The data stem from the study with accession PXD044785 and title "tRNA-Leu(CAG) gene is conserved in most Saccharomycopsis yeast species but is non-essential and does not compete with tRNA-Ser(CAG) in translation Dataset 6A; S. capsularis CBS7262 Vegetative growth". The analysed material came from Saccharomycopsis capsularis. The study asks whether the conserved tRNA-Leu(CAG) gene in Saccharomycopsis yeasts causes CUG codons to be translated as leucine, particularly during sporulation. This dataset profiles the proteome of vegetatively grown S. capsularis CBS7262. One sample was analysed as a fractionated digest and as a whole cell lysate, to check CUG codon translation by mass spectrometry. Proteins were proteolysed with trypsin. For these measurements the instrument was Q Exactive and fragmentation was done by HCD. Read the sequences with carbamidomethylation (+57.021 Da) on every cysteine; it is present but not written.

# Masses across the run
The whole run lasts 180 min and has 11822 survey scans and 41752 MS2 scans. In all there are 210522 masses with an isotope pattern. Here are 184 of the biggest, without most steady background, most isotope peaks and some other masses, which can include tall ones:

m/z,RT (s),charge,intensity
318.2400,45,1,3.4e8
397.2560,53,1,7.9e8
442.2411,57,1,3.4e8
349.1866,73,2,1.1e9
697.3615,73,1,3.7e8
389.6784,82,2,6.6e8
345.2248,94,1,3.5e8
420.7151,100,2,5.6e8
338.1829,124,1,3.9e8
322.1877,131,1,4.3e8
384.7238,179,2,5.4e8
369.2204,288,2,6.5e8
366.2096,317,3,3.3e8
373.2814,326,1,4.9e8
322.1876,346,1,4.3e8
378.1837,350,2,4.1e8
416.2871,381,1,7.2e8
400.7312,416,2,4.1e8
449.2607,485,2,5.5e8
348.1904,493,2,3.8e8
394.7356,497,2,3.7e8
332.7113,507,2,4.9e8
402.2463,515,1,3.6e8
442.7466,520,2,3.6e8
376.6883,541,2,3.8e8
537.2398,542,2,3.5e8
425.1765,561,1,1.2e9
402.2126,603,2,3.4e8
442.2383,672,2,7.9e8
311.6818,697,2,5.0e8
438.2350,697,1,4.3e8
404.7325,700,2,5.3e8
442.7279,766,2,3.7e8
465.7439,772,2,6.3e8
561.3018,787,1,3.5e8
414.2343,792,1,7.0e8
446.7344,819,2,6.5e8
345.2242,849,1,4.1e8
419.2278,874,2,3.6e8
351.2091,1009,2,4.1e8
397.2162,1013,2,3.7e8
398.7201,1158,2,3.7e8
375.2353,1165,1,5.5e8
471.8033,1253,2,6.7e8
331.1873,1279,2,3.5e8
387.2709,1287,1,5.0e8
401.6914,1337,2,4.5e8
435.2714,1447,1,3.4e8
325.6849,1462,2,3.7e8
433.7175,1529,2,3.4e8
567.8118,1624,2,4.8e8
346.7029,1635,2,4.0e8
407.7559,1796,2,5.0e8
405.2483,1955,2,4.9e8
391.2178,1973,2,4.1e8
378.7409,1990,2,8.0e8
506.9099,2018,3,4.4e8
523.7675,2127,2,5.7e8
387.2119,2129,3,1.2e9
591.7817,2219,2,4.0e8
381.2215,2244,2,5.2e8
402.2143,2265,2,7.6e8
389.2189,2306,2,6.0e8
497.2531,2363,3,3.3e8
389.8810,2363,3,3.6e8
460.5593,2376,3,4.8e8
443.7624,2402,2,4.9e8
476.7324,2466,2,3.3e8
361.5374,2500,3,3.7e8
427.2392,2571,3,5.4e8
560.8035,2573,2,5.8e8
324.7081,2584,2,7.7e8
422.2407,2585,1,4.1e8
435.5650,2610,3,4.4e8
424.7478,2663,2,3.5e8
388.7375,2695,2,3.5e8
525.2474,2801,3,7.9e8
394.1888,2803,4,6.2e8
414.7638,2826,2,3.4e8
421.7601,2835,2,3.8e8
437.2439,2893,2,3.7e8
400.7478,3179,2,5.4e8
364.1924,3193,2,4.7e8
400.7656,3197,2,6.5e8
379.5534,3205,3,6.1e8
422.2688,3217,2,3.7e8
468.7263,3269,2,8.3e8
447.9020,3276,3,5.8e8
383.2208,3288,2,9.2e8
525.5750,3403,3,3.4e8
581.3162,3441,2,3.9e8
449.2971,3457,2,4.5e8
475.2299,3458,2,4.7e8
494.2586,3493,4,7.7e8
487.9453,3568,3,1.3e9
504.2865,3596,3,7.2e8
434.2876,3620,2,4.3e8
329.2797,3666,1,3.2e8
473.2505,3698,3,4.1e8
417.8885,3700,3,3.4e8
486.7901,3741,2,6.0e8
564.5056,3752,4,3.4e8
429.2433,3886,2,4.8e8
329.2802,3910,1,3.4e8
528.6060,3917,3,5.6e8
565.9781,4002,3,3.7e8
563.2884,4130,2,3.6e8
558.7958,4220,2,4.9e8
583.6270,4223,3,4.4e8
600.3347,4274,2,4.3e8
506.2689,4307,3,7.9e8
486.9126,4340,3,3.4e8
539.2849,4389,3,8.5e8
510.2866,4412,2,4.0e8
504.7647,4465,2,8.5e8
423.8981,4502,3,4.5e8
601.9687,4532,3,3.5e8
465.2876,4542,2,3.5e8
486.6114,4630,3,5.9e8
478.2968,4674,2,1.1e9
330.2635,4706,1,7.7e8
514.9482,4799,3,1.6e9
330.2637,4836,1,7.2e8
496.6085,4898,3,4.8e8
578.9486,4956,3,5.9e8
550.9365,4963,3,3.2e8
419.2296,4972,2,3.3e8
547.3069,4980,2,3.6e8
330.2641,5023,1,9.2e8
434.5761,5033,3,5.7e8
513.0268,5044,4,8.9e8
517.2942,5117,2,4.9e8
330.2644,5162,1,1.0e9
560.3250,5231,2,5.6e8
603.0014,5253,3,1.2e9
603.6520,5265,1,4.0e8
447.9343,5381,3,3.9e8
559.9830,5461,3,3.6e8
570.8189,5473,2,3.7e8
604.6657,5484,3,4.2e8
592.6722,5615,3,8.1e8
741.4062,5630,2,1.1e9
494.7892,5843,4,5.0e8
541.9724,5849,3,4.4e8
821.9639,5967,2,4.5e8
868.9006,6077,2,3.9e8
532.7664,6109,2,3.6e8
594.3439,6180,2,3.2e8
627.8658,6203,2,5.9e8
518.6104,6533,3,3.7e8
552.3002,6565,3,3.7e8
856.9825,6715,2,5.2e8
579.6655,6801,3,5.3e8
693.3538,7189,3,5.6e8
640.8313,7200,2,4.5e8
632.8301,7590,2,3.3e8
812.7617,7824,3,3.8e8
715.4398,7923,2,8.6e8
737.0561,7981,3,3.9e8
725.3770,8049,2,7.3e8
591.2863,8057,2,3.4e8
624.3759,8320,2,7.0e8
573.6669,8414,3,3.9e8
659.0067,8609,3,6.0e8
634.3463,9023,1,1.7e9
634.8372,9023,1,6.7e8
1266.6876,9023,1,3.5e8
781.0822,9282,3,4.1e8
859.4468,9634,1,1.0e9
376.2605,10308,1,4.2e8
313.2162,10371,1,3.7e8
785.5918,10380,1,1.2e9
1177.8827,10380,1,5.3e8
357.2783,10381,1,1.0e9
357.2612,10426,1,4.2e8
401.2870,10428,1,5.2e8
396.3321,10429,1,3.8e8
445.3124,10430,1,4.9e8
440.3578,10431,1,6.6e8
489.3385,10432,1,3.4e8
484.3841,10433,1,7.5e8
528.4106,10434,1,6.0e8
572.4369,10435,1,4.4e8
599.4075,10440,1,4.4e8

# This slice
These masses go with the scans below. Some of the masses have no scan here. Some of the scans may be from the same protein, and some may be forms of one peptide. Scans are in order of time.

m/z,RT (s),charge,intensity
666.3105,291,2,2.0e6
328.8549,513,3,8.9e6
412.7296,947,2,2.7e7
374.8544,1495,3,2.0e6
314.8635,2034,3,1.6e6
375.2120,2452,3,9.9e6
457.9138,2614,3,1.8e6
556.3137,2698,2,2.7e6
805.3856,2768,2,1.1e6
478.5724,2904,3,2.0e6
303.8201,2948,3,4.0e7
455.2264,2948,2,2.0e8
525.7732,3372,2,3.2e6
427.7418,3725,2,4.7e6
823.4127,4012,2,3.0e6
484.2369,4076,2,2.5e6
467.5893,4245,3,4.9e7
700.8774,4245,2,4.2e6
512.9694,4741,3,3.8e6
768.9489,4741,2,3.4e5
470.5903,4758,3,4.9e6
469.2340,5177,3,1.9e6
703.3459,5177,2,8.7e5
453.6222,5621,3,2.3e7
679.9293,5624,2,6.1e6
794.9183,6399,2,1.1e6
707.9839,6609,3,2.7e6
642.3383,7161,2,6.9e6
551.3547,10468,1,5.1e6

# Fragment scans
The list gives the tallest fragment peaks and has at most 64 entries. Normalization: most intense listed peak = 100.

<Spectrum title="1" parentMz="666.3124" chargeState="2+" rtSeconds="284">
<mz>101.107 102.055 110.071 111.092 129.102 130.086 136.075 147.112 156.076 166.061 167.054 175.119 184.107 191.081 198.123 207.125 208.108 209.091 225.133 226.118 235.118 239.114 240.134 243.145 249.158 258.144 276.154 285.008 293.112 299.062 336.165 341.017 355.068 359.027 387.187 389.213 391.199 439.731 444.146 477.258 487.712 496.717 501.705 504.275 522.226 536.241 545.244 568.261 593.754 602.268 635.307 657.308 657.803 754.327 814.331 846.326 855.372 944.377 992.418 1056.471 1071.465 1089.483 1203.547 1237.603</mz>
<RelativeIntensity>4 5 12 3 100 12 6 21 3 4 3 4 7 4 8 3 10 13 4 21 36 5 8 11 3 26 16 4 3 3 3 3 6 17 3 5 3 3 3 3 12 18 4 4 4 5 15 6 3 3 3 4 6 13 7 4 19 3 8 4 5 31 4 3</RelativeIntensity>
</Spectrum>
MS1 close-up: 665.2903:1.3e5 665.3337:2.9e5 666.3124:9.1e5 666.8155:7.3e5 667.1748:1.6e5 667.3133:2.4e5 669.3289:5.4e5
Candidates:
* KNPHTGEYEEK (high, 99%)
Source protein: Calnexin (DASC09_010770, A0AAV5QGM9, Saccharomycopsis crataegensis)
Peaks accounted for:
147.112 y1
276.154 y2
568.261 y4
754.327 y6
855.372 y7
992.418 y8
496.717 y8++
1089.483 y9
545.244 y9++
1203.547 y10
602.268 y10++
243.145 b2
477.258 b4
1056.471 b9
129.102 y1-H2O
130.086 y1-NH3
258.144 y2-H2O
387.187 y3-H2O
487.712 y8-H2O++
1071.465 y9-H2O
536.241 y9-H2O++
593.754 y10-NH3++
225.133 b2-H2O
226.118 b2-NH3
101.107 a1
657.308 p-H2O++
657.803 p-NH3++
207.125 int(PH-CO)
235.118 int(PH)
239.114 int(HT)
293.112 int(EY)
336.165 int(PHT)
522.226 int(PHTGE)
102.055 immonium E
110.071 immonium H
136.075 immonium Y

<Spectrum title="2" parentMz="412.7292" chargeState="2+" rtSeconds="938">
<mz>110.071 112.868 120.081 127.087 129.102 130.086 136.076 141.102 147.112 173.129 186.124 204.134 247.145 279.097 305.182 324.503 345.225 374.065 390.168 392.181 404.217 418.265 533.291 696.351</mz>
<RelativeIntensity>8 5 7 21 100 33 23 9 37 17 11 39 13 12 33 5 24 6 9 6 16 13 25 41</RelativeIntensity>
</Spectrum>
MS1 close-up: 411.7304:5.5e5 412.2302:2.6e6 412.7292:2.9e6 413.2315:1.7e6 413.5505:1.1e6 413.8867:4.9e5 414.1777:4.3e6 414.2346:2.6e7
Candidates:
* KYDLTGK (high, 99%)
Source protein: Eukaryotic translation initiation factor 3 subunit E (INT6, A0AAV5QUE9, Saccharomycopsis crataegensis)
Peaks accounted for:
147.112 y1
204.134 y2
305.182 y3
418.265 y4
533.291 y5
696.351 y6
129.102 y1-H2O
130.086 y1-NH3
186.124 y2-H2O
390.168 b3-NH3
404.217 p-NH3++
279.097 int(YD)
392.181 int(YDL)
136.076 immonium Y

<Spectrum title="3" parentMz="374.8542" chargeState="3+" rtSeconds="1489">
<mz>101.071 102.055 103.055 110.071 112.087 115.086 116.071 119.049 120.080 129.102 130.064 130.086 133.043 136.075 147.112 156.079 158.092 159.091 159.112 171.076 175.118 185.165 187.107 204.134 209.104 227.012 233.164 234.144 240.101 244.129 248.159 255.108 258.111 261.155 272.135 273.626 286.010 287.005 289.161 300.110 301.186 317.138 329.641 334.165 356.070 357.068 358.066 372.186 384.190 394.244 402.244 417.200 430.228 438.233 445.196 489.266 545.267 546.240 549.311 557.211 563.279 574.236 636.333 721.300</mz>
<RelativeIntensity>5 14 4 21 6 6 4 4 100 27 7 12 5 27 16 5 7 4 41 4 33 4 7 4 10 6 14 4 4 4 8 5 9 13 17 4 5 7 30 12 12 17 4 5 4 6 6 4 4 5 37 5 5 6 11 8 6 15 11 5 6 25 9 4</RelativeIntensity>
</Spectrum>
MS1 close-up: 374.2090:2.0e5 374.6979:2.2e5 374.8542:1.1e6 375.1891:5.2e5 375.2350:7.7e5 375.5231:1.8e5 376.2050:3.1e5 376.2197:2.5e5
Candidates:
* CRQEFLNR (high, 99%)
Source protein: Ribosomal 60S subunit protein L21A (DASC09_054560, A0AAV5QUA8, Saccharomycopsis crataegensis)
Peaks accounted for:
175.118 y1
289.161 y2
402.244 y3
549.311 y4
317.138 b2
445.196 b3
574.236 b4
721.300 b5
158.092 y1-NH3
272.135 y2-NH3
300.110 b2-NH3
557.211 b4-NH3
133.043 a1
417.200 a3
546.240 a4
101.071 immonium Q
102.055 immonium E
112.087 immonium R-NH3
120.080 immonium F

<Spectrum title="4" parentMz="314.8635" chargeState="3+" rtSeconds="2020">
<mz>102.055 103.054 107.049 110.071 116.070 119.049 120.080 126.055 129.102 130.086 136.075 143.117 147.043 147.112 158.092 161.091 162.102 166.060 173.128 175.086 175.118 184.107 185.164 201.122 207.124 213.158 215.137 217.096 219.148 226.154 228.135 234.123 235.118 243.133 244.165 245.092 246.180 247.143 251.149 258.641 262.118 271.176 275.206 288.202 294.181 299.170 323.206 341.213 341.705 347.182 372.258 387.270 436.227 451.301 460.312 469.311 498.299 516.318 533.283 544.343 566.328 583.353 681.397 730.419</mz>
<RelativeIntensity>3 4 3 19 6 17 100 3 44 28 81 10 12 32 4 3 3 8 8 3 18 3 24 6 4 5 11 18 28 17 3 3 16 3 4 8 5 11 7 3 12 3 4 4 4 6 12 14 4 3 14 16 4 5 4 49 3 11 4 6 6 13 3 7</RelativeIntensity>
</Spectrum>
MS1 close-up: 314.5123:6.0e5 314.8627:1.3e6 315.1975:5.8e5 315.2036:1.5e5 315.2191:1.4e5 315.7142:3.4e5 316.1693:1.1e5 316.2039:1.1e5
Candidates:
* IVFNPPKK (high, 99%)
Source protein: quinol--cytochrome-c reductase (DASC09_011770, A0AAV5QGE0, Saccharomycopsis crataegensis)
Peaks accounted for:
147.112 y1
275.206 y2
372.258 y3
469.311 y4
583.353 y5
730.419 y6
213.158 b2
129.102 y1-H2O
130.086 y1-NH3
451.301 y4-H2O
566.328 y5-NH3
185.164 a2
323.206 int(PPK)
120.080 immonium F

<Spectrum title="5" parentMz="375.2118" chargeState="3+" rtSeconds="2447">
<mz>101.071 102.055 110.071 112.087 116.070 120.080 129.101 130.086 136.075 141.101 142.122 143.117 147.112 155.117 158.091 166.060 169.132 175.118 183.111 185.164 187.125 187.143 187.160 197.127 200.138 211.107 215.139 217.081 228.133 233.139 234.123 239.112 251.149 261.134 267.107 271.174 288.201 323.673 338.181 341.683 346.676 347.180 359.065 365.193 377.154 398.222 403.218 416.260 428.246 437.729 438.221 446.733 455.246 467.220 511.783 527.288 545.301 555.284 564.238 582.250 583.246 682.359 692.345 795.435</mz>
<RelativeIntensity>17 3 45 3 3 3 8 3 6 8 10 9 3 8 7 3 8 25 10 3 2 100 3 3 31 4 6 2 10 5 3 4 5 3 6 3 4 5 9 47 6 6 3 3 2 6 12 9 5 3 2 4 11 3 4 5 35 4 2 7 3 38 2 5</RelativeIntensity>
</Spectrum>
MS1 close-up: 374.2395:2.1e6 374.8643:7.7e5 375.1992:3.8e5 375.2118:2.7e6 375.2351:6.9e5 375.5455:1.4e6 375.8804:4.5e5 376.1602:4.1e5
Candidates: no confident match

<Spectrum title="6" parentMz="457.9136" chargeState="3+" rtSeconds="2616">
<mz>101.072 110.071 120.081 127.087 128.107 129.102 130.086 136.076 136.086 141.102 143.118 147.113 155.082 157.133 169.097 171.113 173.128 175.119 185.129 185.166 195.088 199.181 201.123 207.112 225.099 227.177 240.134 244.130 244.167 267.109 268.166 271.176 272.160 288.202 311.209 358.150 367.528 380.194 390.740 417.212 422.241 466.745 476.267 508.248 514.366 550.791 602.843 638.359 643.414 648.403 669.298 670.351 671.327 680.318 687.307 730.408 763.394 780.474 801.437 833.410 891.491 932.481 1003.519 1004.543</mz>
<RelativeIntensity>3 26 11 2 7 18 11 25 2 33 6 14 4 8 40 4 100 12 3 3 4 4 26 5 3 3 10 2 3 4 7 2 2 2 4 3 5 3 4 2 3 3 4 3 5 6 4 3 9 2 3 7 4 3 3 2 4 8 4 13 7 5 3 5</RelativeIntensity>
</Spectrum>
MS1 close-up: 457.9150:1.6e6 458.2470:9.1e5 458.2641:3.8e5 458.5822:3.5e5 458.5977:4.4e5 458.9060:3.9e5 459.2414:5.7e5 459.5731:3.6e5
Candidates:
* SIAPAVYGHETVK (high, 99%)
Source protein: DNA replication licensing factor MCM6 (DASC09_033540, A0AAV5QNJ9, Saccharomycopsis crataegensis)
Peaks accounted for:
147.113 y1
476.267 y4
670.351 y6
833.410 y7
417.212 y7++
932.481 y8
466.745 y8++
1003.519 y9
550.791 y10++
367.528 y10+++
201.123 b2
272.160 b3
129.102 y1-H2O
130.086 y1-NH3
422.241 b5-H2O
173.128 a2
244.167 a3
141.102 int(AP-CO)
143.118 int(AV-CO)
157.133 int(IA-CO)
169.097 int(AP)
171.113 int(AV)
185.129 int(IA)
195.088 int(GH)
240.134 int(APA)
267.109 int(HE)
268.166 int(PAV)
358.150 int(YGH)
110.071 immonium H
136.076 immonium Y

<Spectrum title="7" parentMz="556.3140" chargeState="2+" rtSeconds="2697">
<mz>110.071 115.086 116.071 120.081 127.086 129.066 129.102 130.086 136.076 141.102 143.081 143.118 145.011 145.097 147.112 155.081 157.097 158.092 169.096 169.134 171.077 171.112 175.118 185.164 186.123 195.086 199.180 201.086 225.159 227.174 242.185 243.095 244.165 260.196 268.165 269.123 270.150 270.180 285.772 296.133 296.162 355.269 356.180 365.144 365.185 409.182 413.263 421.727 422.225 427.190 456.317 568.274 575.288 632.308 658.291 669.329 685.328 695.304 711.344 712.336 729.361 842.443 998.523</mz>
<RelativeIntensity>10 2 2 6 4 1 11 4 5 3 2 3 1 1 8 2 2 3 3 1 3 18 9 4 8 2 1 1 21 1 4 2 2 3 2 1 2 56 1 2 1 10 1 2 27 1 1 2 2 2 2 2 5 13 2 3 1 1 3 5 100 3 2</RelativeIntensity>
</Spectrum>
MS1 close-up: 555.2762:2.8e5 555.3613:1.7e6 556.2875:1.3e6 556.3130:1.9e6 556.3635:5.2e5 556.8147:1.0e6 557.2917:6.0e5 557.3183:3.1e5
Candidates:
* IGVIPGGGGTQR (high, 99%)
Source protein: Enoyl-CoA hydratase (DASC09_001350, A0AAV5QEG3, Saccharomycopsis crataegensis)
Peaks accounted for:
175.118 y1
575.288 y6
632.308 y7
729.361 y8
365.185 y8++
842.443 y9
421.727 y9++
171.112 b2
270.180 b3
158.092 y1-NH3
711.344 y8-H2O
712.336 y8-NH3
356.180 y8-H2O++
143.118 a2
242.185 a3
127.086 int(PG-CO)
129.102 int(GV-CO)
155.081 int(PG)
157.097 int(GV)
268.165 int(IPG)
269.123 int(PGGG)
427.190 int(PGGGGT)
422.225 y9++ M+1

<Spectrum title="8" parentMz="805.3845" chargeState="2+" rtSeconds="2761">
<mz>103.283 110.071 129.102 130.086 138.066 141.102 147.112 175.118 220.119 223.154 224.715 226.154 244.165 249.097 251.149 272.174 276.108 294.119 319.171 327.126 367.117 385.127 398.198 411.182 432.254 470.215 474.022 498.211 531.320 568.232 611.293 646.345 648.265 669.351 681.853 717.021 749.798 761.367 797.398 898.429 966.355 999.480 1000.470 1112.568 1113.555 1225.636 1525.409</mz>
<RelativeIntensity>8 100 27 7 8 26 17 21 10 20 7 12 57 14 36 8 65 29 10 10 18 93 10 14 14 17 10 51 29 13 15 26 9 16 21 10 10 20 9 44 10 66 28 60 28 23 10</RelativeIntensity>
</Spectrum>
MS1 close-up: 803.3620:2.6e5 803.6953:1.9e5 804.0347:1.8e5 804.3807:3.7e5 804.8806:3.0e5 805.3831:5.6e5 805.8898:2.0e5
Candidates:
* SCHLLTHDDVIGSR (fairly high, 90%)
Source protein: uS12 prolyl 3,4-dihydroxylase (DASC09_048940, A0AAV5QS62, Saccharomycopsis crataegensis)
Peaks accounted for:
175.118 y1
319.171 y3
432.254 y4
531.320 y5
646.345 y6
761.367 y7
898.429 y8
999.480 y9
1112.568 y10
1225.636 y11
681.853 y12++
385.127 b3
498.211 b4
611.293 b5
367.117 b3-H2O
470.215 a4
223.154 int(HL-CO)
251.149 int(HL)
110.071 immonium H

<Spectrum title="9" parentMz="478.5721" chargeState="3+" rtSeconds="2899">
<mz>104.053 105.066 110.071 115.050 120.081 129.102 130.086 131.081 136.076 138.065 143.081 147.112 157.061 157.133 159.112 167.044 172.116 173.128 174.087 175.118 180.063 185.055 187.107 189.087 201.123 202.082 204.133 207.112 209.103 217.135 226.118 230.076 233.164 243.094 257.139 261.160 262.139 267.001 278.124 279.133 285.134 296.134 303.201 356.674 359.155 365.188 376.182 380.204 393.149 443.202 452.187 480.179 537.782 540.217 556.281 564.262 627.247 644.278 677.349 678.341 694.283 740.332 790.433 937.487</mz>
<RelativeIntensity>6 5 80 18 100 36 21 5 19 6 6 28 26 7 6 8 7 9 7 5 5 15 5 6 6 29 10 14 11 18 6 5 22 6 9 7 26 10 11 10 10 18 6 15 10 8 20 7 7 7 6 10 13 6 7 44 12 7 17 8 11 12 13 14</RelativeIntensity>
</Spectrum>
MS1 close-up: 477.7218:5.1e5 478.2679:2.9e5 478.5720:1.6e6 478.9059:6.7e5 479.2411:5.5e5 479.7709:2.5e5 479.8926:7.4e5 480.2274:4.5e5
Candidates:
* SNSAHFLLSTNDK (high, 99%)
Source protein: Protein phosphatase PP2A regulatory subunit B (DASC09_053790, A0AAV5QU64, Saccharomycopsis crataegensis)
Peaks accounted for:
147.112 y1
262.139 y2
376.182 y3
564.262 y5
677.349 y6
790.433 y7
537.782 y9++
202.082 b2
644.278 b6
129.102 y1-H2O
130.086 y1-NH3
359.155 y3-NH3
185.055 b2-NH3
480.179 b5-NH3
627.247 b6-NH3
740.332 b7-NH3
174.087 a2
173.128 int(LS-CO)
189.087 int(ST)
201.123 int(LS)
209.103 int(AH)
230.076 int(ND)
233.164 int(FL-CO)
257.139 int(HF-CO)
261.160 int(FL)
278.124 int(SAH-H2O)
285.134 int(HF)
296.134 int(SAH)
443.202 int(SAHF)
110.071 immonium H
120.081 immonium F

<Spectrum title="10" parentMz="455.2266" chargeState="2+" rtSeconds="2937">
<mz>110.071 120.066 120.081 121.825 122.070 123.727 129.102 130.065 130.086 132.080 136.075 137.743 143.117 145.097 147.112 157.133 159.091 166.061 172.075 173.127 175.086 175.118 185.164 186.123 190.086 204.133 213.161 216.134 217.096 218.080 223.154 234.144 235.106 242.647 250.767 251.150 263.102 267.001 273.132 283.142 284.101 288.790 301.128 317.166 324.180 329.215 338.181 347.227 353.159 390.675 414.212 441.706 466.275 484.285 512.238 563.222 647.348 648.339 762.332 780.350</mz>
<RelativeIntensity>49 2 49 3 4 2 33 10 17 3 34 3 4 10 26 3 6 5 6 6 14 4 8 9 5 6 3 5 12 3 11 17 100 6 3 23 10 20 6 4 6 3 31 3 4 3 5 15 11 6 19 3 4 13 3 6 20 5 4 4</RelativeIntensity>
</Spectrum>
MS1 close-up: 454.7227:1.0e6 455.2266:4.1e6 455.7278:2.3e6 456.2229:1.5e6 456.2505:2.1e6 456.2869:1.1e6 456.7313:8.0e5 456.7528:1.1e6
Candidates:
* DFYHLSK (fairly high, 95%)
Source protein: Porin (DASC09_000680, A0AAV5QEX3, Saccharomycopsis crataegensis)
Peaks accounted for:
147.112 y1
234.144 y2
347.227 y3
484.285 y4
242.647 y4++
647.348 y5
324.180 y5++
263.102 b2
563.222 b4
129.102 y1-H2O
130.086 y1-NH3
216.134 y2-H2O
329.215 y3-H2O
466.275 y4-H2O
235.106 a2
223.154 int(HL-CO)
251.150 int(HL)
273.132 int(YH-CO)
301.128 int(YH)
338.181 int(HLS)
414.212 int(YHL)
110.071 immonium H
120.081 immonium F
136.075 immonium Y

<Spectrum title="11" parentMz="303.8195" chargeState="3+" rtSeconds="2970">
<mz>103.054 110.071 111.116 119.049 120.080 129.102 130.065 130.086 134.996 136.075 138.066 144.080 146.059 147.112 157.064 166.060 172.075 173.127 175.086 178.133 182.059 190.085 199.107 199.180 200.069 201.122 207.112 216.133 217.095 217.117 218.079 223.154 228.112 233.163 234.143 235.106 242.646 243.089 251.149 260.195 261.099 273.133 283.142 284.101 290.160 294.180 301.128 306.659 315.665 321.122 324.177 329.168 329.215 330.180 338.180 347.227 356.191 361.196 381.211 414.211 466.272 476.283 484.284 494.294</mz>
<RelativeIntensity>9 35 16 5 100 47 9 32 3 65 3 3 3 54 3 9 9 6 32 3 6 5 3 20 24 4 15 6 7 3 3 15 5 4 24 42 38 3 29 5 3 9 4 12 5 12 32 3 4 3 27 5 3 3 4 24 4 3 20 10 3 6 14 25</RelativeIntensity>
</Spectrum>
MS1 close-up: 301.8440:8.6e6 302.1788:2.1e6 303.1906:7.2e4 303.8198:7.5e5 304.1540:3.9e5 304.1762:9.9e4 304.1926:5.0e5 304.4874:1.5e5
Same neutral mass as scan 10, at another charge. The peaks in common include that scan's y1, y2, y3, y4, y4++ and y5++.
Candidates:
* DFYHLSK (high, 99%)
Source protein: Porin (DASC09_000680, A0AAV5QEX3, Saccharomycopsis crataegensis)
Peaks accounted for:
147.112 y1
234.143 y2
347.227 y3
484.284 y4
242.646 y4++
324.177 y5++
129.102 y1-H2O
130.086 y1-NH3
216.133 y2-H2O
217.117 y2-NH3
329.215 y3-H2O
466.272 y4-H2O
315.665 y5-NH3++
235.106 a2
173.127 int(LS-CO)
201.122 int(LS)
223.154 int(HL-CO)
251.149 int(HL)
273.133 int(YH-CO)
301.128 int(YH)
338.180 int(HLS)
414.211 int(YHL)
110.071 immonium H
120.080 immonium F
136.075 immonium Y

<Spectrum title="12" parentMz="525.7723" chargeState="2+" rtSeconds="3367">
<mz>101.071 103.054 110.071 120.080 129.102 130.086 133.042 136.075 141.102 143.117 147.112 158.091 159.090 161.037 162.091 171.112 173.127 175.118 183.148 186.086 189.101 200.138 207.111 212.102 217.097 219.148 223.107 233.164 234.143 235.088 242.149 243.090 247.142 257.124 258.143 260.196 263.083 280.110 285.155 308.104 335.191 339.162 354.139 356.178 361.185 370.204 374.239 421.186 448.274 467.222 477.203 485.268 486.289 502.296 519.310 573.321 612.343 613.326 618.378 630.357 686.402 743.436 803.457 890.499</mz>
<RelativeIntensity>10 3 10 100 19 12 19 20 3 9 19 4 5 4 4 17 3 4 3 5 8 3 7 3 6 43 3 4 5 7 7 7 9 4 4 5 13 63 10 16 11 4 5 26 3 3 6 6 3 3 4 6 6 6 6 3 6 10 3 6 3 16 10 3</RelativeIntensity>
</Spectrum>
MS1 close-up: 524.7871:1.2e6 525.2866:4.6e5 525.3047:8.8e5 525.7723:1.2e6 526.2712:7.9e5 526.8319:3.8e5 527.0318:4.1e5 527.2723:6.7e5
Candidates:
* CFLQQNLK (high, 99%)
Source protein: Protein ARG5,6, mitochondrial (DASC09_046410, A0AAV5QRF4, Saccharomycopsis crataegensis)
Peaks accounted for:
147.112 y1
260.196 y2
374.239 y3
502.296 y4
630.357 y5
743.436 y6
890.499 y7
308.104 b2
421.186 b3
129.102 y1-H2O
130.086 y1-NH3
485.268 y4-NH3
613.326 y5-NH3
133.042 a1
280.110 a2
242.149 int(LQ)
257.124 int(QQ)
370.204 int(LQQ)
101.071 immonium Q
120.080 immonium F

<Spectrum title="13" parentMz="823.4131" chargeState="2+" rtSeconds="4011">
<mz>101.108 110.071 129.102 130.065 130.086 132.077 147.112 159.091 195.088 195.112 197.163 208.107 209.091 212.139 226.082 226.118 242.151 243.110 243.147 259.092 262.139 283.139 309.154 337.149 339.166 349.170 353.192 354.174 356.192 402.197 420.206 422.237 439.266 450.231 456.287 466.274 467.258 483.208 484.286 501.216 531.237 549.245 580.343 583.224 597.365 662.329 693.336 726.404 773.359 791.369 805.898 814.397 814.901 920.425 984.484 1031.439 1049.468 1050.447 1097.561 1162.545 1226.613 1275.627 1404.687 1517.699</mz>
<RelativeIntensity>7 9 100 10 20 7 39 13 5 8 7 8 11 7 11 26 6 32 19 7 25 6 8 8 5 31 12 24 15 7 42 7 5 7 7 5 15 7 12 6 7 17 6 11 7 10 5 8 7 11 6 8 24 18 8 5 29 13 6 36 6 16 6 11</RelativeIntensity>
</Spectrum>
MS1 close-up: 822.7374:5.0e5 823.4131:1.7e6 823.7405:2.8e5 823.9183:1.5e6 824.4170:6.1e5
Candidates:
* KNQP[Oxidation]QVPSSNHEHK (very low, 10%)
* KNQPQVPSSNHEH[Oxidation]K (very low, 10%)
* KNQPQVP[Oxidation]SSNHEHK (very low, 5%)
These differ only in where the modification sits.
Source protein: Serine/threonine-protein kinase RIO1 (DASC09_023670, A0AAV5QKB2, Saccharomycopsis crataegensis), if the peptide is right
Peaks accounted for under the best match:
147.112 y1
1162.545 y10
1275.627 y11
1517.699 y13
243.147 b2
129.102 y1-H2O
130.086 y1-NH3
693.336 y12-H2O++
226.118 b2-NH3
353.192 b3-H2O
354.174 b3-NH3
101.108 a1
814.397 p-H2O++
814.901 p-NH3++
110.071 immonium H

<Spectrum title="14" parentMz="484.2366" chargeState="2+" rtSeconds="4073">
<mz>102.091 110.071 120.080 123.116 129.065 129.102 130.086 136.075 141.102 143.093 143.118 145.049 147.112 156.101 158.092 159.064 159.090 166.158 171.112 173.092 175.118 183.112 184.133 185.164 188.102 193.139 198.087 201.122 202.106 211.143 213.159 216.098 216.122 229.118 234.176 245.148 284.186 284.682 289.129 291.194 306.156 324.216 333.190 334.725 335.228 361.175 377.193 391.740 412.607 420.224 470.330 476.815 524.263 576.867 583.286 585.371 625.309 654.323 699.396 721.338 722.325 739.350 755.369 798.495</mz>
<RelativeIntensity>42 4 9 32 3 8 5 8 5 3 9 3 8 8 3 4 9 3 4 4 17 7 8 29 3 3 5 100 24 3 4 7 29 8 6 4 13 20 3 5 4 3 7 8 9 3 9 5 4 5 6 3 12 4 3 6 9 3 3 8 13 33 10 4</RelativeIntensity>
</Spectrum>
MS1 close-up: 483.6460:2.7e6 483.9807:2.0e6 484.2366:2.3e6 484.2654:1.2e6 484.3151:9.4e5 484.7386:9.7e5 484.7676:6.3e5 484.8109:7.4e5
Candidates:
* DINTFAMR (high, 99%)
Source protein: Nucleolar protein 56 (DASC09_020880, A0AAV5QJ14, Saccharomycopsis crataegensis)
Peaks accounted for:
175.118 y1
306.156 y2
377.193 y3
524.263 y4
625.309 y5
739.350 y6
229.118 b2
158.092 y1-NH3
289.129 y2-NH3
721.338 y6-H2O
722.325 y6-NH3
361.175 y6-H2O++
201.122 a2
120.080 immonium F

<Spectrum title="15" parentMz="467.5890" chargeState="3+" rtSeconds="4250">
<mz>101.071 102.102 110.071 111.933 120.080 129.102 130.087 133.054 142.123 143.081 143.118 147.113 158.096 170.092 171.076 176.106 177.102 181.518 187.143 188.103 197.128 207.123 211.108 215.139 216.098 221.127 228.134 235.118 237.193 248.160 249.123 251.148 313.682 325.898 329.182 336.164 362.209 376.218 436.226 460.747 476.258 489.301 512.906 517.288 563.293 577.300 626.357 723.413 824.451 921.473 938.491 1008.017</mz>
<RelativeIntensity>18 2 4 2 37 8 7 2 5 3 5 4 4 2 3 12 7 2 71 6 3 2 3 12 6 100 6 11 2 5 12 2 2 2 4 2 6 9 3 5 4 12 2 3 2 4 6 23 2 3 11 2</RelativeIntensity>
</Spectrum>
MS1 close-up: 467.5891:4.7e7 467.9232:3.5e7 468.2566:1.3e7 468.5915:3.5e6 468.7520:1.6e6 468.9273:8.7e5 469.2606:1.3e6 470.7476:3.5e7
Candidates:
* TFTINTPHIGATK (high, 99%)
Source protein: Acyl-coenzyme A oxidase (DASC09_020570, A0AAV5QJJ7, Saccharomycopsis crataegensis)
Peaks accounted for:
147.113 y1
248.160 y2
376.218 y4
489.301 y5
626.357 y6
313.682 y6++
723.413 y7
362.209 y7++
824.451 y8
938.491 y9
249.123 b2
577.300 b5
129.102 y1-H2O
130.087 y1-NH3
921.473 y9-NH3
460.747 y9-H2O++
517.288 y10-H2O++
221.127 a2
187.143 int(TI-CO)
188.103 int(NT-CO)
197.128 int(TI-H2O)
207.123 int(PH-CO)
215.139 int(TI)
216.098 int(NT)
228.134 int(IN)
235.118 int(PH)
251.148 int(HI)
329.182 int(TIN)
336.164 int(TPH)
476.258 int(PHIGA)
110.071 immonium H
120.080 immonium F

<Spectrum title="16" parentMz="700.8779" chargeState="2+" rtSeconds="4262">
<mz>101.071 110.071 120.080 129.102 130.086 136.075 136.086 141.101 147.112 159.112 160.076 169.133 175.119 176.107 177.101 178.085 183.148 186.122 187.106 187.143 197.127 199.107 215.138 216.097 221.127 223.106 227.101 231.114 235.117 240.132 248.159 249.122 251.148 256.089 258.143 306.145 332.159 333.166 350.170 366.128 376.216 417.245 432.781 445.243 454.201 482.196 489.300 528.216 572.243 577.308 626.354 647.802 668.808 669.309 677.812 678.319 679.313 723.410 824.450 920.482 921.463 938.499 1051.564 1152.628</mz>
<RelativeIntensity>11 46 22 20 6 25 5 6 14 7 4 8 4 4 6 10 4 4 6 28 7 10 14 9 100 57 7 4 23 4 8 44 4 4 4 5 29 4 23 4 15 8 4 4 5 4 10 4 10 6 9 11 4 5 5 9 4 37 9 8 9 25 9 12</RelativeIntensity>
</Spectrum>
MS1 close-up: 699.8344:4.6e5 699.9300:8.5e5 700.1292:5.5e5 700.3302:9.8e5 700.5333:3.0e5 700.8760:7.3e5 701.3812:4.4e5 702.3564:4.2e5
Same neutral mass as scan 15, in a different charge state and at about the same time. Recurring here: scan 15's y1, y2, y4, y5, y6, y7, y8 and y9.
Candidates:
* TFTINTPHIGATK (high, 99%)
Source protein: Acyl-coenzyme A oxidase (DASC09_020570, A0AAV5QJJ7, Saccharomycopsis crataegensis)
Peaks accounted for:
147.112 y1
248.159 y2
376.216 y4
489.300 y5
626.354 y6
723.410 y7
824.450 y8
938.499 y9
1152.628 y11
249.122 b2
350.170 b3
129.102 y1-H2O
130.086 y1-NH3
920.482 y9-H2O
231.114 b2-H2O
332.159 b3-H2O
445.243 b4-H2O
221.127 a2
187.143 int(TI-CO)
197.127 int(TI-H2O)
199.107 int(TP)
215.138 int(TI)
216.097 int(NT)
235.117 int(PH)
251.148 int(HI)
577.308 int(PHIGAT)
110.071 immonium H
120.080 immonium F

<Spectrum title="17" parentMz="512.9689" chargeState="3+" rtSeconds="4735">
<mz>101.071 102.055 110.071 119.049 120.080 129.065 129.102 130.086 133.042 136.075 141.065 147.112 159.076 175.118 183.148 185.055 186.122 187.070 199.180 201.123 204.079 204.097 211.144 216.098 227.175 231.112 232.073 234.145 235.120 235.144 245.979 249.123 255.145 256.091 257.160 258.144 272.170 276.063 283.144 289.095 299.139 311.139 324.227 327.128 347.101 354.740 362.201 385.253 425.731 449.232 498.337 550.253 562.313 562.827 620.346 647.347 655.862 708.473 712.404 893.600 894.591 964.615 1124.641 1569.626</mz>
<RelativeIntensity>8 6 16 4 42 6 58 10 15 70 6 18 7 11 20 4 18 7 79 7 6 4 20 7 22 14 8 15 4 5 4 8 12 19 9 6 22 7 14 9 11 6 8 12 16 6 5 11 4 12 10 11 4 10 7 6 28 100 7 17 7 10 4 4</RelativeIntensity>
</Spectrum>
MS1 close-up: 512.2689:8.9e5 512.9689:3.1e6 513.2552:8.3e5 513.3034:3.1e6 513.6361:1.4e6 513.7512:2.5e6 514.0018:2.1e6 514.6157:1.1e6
Candidates:
* LLADCVGKPVVIPR (high, 99%)
Source protein: Phosphotransferase (DASC09_027840, A0AAV5QLZ2, Saccharomycopsis crataegensis)
Peaks accounted for:
175.118 y1
272.170 y2
385.253 y3
964.615 y9
1124.641 y10
562.827 y10++
620.346 y11++
655.862 y12++
712.404 y13++
227.175 b2
255.145 y2-NH3
647.347 y12-NH3++
199.180 a2
347.101 int(ADC)
133.042 immonium C(cam)

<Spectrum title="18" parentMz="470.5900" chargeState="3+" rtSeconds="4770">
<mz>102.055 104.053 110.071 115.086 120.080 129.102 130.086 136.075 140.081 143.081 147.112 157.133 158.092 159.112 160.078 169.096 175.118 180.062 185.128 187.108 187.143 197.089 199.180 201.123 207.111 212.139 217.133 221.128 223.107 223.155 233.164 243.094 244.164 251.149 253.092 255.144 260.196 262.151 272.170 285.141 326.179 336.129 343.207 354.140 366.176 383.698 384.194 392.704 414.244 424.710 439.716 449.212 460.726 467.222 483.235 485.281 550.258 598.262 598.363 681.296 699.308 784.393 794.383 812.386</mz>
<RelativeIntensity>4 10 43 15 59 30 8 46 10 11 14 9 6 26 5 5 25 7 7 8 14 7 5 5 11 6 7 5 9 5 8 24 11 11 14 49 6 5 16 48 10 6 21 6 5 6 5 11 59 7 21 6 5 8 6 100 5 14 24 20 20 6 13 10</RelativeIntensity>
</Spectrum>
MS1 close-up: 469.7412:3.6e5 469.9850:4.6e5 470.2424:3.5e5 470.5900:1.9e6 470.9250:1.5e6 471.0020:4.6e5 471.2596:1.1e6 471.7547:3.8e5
Candidates: unassigned

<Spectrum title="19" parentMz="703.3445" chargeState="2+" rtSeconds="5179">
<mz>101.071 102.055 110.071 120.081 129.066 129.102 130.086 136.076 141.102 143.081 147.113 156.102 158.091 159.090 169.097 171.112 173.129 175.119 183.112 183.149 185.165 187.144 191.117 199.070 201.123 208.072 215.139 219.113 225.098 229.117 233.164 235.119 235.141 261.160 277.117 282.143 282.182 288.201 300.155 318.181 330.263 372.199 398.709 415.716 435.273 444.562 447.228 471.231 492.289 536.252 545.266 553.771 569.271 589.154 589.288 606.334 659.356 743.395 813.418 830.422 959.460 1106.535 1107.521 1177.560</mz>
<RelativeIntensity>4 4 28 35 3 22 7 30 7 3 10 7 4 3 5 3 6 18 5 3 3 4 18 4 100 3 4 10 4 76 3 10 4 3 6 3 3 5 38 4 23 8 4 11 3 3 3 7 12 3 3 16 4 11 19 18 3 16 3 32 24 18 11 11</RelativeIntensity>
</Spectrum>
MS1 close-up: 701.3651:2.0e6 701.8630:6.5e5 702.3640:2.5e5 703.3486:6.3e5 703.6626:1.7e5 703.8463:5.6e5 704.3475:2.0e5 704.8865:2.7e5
Candidates:
* DIAFESHNGFLR (high, 99%)
Source protein: Delta-aminolevulinic acid dehydratase (DASC09_020610, A0AAV5QJ70, Saccharomycopsis crataegensis)
Peaks accounted for:
175.119 y1
288.201 y2
435.273 y3
492.289 y4
606.334 y5
743.395 y6
372.199 y6++
830.422 y7
415.716 y7++
959.460 y8
1106.535 y9
553.771 y9++
1177.560 y10
589.288 y10++
229.117 b2
300.155 b3
447.228 b4
158.091 y1-NH3
471.231 y8-H2O++
545.266 y9-NH3++
282.143 b3-H2O
201.123 a2
191.117 int(AF-CO)
219.113 int(AF)
225.098 int(SH)
233.164 int(FL-CO)
261.160 int(FL)
277.117 int(FE)
318.181 int(GFL)
102.055 immonium E
110.071 immonium H
120.081 immonium F

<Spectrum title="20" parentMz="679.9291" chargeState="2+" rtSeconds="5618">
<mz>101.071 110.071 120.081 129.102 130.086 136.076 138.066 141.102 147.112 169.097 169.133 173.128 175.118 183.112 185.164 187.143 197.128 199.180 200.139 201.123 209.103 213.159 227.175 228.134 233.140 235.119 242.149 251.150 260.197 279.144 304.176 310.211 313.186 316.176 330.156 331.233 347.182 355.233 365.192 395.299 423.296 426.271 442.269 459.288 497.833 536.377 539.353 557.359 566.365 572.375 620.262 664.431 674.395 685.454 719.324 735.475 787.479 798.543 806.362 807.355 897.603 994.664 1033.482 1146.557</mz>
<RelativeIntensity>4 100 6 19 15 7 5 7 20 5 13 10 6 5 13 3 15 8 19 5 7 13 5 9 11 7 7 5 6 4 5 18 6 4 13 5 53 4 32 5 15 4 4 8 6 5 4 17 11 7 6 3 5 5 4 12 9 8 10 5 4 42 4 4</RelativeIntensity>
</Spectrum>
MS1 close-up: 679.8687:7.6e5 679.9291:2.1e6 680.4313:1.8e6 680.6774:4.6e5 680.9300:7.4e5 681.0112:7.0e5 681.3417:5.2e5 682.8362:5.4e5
Candidates:
* NIHPVIIIQALK (high, 99%)
Source protein: T-complex protein 1 subunit gamma (DASC09_051860, A0AAV5QTI2, Saccharomycopsis crataegensis)
Peaks accounted for:
147.112 y1
260.197 y2
331.233 y3
459.288 y4
572.375 y5
685.454 y6
798.543 y7
897.603 y8
994.664 y9
497.833 y9++
566.365 y10++
228.134 b2
365.192 b3
674.395 b6
787.479 b7
129.102 y1-H2O
130.086 y1-NH3
442.269 y4-NH3
347.182 b3-H2O
200.139 a2
169.133 int(PV-CO)
185.164 int(VI-CO)
197.128 int(PV)
199.180 int(II-CO)
213.159 int(VI)
227.175 int(II)
235.119 int(HP)
242.149 int(IQ)
251.150 int(IH)
310.211 int(PVI)
313.186 int(IQA)
355.233 int(IIQ)
423.296 int(PVII)
426.271 int(IIQA)
536.377 int(PVIII)
101.071 immonium Q
110.071 immonium H

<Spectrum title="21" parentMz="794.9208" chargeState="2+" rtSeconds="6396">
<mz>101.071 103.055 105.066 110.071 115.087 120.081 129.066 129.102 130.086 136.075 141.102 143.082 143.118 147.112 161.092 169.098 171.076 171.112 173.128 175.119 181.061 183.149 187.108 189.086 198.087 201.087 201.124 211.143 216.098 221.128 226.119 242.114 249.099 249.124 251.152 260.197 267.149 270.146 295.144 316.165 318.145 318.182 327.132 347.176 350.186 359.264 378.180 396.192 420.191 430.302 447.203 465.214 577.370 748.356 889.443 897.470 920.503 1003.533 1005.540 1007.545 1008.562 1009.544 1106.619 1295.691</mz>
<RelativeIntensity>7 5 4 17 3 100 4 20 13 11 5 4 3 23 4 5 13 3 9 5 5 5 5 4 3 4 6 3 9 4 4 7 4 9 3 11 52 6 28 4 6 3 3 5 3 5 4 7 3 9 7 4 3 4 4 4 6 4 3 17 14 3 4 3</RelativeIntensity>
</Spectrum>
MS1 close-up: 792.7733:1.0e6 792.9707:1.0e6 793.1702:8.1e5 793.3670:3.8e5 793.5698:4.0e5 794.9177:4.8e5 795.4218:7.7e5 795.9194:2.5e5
Candidates:
* FFTSVSSQQFAVIK (high, 99%)
Source protein: Protein ARG5,6, mitochondrial (DASC09_046410, A0AAV5QRF4, Saccharomycopsis crataegensis)
Peaks accounted for:
147.112 y1
260.197 y2
359.264 y3
430.302 y4
577.370 y5
1007.545 y9
1106.619 y10
295.144 b2
396.192 b3
129.102 y1-H2O
130.086 y1-NH3
378.180 b3-H2O
465.214 b4-H2O
267.149 a2
143.118 int(AV-CO)
161.092 int(TS-CO)
169.098 int(SV-H2O)
171.076 int(TS-H2O)
171.112 int(AV)
187.108 int(SV)
189.086 int(TS)
198.087 int(SQ-H2O)
216.098 int(SQ)
221.128 int(FT-CO)
249.124 int(FT)
318.182 int(FAV)
101.071 immonium Q
120.081 immonium F

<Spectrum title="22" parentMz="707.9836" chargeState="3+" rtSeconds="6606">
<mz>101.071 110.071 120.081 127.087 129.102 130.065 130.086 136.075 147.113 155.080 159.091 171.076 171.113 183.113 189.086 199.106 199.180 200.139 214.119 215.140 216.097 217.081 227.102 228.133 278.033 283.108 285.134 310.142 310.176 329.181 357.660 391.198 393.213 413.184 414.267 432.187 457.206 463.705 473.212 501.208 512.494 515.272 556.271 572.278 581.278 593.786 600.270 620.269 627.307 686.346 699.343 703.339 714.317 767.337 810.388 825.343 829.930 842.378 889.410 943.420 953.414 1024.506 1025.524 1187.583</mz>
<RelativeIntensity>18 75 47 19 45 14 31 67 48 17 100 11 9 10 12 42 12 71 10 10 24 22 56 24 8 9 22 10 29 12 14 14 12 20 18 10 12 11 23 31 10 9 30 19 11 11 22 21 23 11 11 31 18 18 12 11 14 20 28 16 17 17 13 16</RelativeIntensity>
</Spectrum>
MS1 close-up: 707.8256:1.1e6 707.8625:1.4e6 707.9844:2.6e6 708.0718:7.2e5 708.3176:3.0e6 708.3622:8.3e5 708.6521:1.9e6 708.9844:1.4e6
Candidates:
* TDFHVNQTPEWFYM[Oxidation]YK (high, 99%)
Source protein: 3-hydroxyanthranilate 3,4-dioxygenase (BNA1, A0AAV5QPB3, Saccharomycopsis crataegensis)
Peaks accounted for:
147.113 y1
310.176 y2
457.206 y3
620.269 y4
767.337 y5
953.414 y6
217.081 b2
501.208 b4
600.270 b5
714.317 b6
357.660 b6++
842.378 b7
943.420 b8
129.102 y1-H2O
130.086 y1-NH3
393.213 y3-CH4SO
556.271 y4-CH4SO
703.339 y5-CH4SO
825.343 b7-NH3
413.184 b7-NH3++
463.705 b8-NH3++
189.086 a2
473.212 a4
572.278 a5
171.113 int(TP-CO)
199.106 int(TP)
214.119 int(VN)
227.102 int(PE)
285.134 int(FH)
101.071 immonium Q
110.071 immonium H
120.081 immonium F
136.075 immonium Y
159.091 immonium W

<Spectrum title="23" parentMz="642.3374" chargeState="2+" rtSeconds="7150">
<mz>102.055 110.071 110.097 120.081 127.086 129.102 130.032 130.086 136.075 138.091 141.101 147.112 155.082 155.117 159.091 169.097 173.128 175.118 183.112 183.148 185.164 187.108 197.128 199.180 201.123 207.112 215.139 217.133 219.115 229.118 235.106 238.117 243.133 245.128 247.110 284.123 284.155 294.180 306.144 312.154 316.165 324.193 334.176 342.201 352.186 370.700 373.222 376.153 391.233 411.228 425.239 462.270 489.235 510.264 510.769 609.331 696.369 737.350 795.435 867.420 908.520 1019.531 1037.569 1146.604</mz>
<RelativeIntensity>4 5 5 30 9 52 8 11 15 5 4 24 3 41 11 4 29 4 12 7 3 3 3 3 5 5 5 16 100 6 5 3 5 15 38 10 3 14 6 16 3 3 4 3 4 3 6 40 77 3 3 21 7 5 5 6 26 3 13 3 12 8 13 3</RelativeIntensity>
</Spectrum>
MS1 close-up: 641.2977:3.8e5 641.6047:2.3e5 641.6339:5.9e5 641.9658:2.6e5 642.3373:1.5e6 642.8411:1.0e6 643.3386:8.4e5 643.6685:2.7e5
Candidates:
* M[Oxidation]VELVSFAPFK (high, 99%)
Source protein: Nucleolar protein 56 (DASC09_020880, A0AAV5QJ14, Saccharomycopsis crataegensis)
Peaks accounted for:
147.112 y1
294.180 y2
391.233 y3
462.270 y4
696.369 y6
795.435 y7
908.520 y8
1037.569 y9
247.110 b2
376.153 b3
489.235 b4
129.102 y1-H2O
130.086 y1-NH3
373.222 y3-H2O
510.769 y9-NH3++
183.112 b2-CH4SO
312.154 b3-CH4SO
425.239 b4-CH4SO
219.115 a2
141.101 int(AP-CO)
169.097 int(AP)
187.108 int(VS)
201.123 int(VE-CO)
207.112 int(SF-CO)
215.139 int(EL-CO)
217.133 int(PF-CO)
229.118 int(VE)
235.106 int(SF)
243.133 int(EL)
245.128 int(PF)
306.144 int(SFA)
316.165 int(FAP)
324.193 int(VEL-H2O)
334.176 int(VSF)
342.201 int(VEL)
102.055 immonium E
120.081 immonium F

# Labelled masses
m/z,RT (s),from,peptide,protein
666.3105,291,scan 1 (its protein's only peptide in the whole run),KNPHTGEYEEK,Calnexin (A0AAV5QGM9) (rests on one peptide)
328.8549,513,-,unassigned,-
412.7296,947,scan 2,KYDLTGK,INT6
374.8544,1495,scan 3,CRQEFLNR,Ribosomal 60S subunit protein L21A (A0AAV5QUA8)
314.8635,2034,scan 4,IVFNPPKK,quinol--cytochrome-c reductase (A0AAV5QGE0)
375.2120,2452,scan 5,unassigned,-
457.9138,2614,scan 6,SIAPAVYGHETVK,DNA replication licensing factor MCM6 (A0AAV5QNJ9)
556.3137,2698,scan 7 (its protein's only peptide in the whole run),IGVIPGGGGTQR,Enoyl-CoA hydratase (A0AAV5QEG3) (rests on one peptide)
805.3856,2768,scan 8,SCHLLTHDDVIGSR,"uS12 prolyl 3,4-dihydroxylase (A0AAV5QS62)"
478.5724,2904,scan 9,SNSAHFLLSTNDK,Protein phosphatase PP2A regulatory subunit B (A0AAV5QU64)
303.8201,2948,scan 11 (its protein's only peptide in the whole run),DFYHLSK,Porin (A0AAV5QEX3) (rests on one peptide)
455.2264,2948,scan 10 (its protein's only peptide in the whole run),DFYHLSK,Porin (A0AAV5QEX3) (rests on one peptide)
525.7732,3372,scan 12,CFLQQNLK,"Protein ARG5,6, mitochondrial (A0AAV5QRF4)"
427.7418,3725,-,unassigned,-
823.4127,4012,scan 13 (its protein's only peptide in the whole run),KNQP[Oxidation]QVPSSNHEHK (only a guess),"Serine/threonine-protein kinase RIO1 (A0AAV5QKB2), if the peptide is right (rests on one peptide)"
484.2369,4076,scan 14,DINTFAMR,Nucleolar protein 56 (A0AAV5QJ14)
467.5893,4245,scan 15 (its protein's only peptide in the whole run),TFTINTPHIGATK,Acyl-coenzyme A oxidase (A0AAV5QJJ7) (rests on one peptide)
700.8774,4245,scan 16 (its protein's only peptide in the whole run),TFTINTPHIGATK,Acyl-coenzyme A oxidase (A0AAV5QJJ7) (rests on one peptide)
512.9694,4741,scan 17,LLADCVGKPVVIPR,Phosphotransferase (A0AAV5QLZ2)
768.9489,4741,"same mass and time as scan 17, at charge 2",LLADCVGKPVVIPR,Phosphotransferase (A0AAV5QLZ2)
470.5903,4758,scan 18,unassigned,-
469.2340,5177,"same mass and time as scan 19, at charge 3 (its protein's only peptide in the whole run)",DIAFESHNGFLR,Delta-aminolevulinic acid dehydratase (A0AAV5QJ70) (rests on one peptide)
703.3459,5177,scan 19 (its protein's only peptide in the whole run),DIAFESHNGFLR,Delta-aminolevulinic acid dehydratase (A0AAV5QJ70) (rests on one peptide)
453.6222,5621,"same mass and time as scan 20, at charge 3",NIHPVIIIQALK,T-complex protein 1 subunit gamma (A0AAV5QTI2)
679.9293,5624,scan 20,NIHPVIIIQALK,T-complex protein 1 subunit gamma (A0AAV5QTI2)
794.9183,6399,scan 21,FFTSVSSQQFAVIK,"Protein ARG5,6, mitochondrial (A0AAV5QRF4)"
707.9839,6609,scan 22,TDFHVNQTPEWFYM[Oxidation]YK,BNA1
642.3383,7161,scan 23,M[Oxidation]VELVSFAPFK,Nucleolar protein 56 (A0AAV5QJ14)
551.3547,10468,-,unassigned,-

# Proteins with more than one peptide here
- Scans 12 and 21: 2 peptides of Protein ARG5,6, mitochondrial (DASC09_046410, A0AAV5QRF4, Saccharomycopsis crataegensis). These scans cover residues 73-86 and 154-161 of its 878 residues.
- Scans 14 and 23: 2 peptides of Nucleolar protein 56 (DASC09_020880, A0AAV5QJ14, Saccharomycopsis crataegensis). These scans cover residues 47-57 and 186-193 of its 516 residues.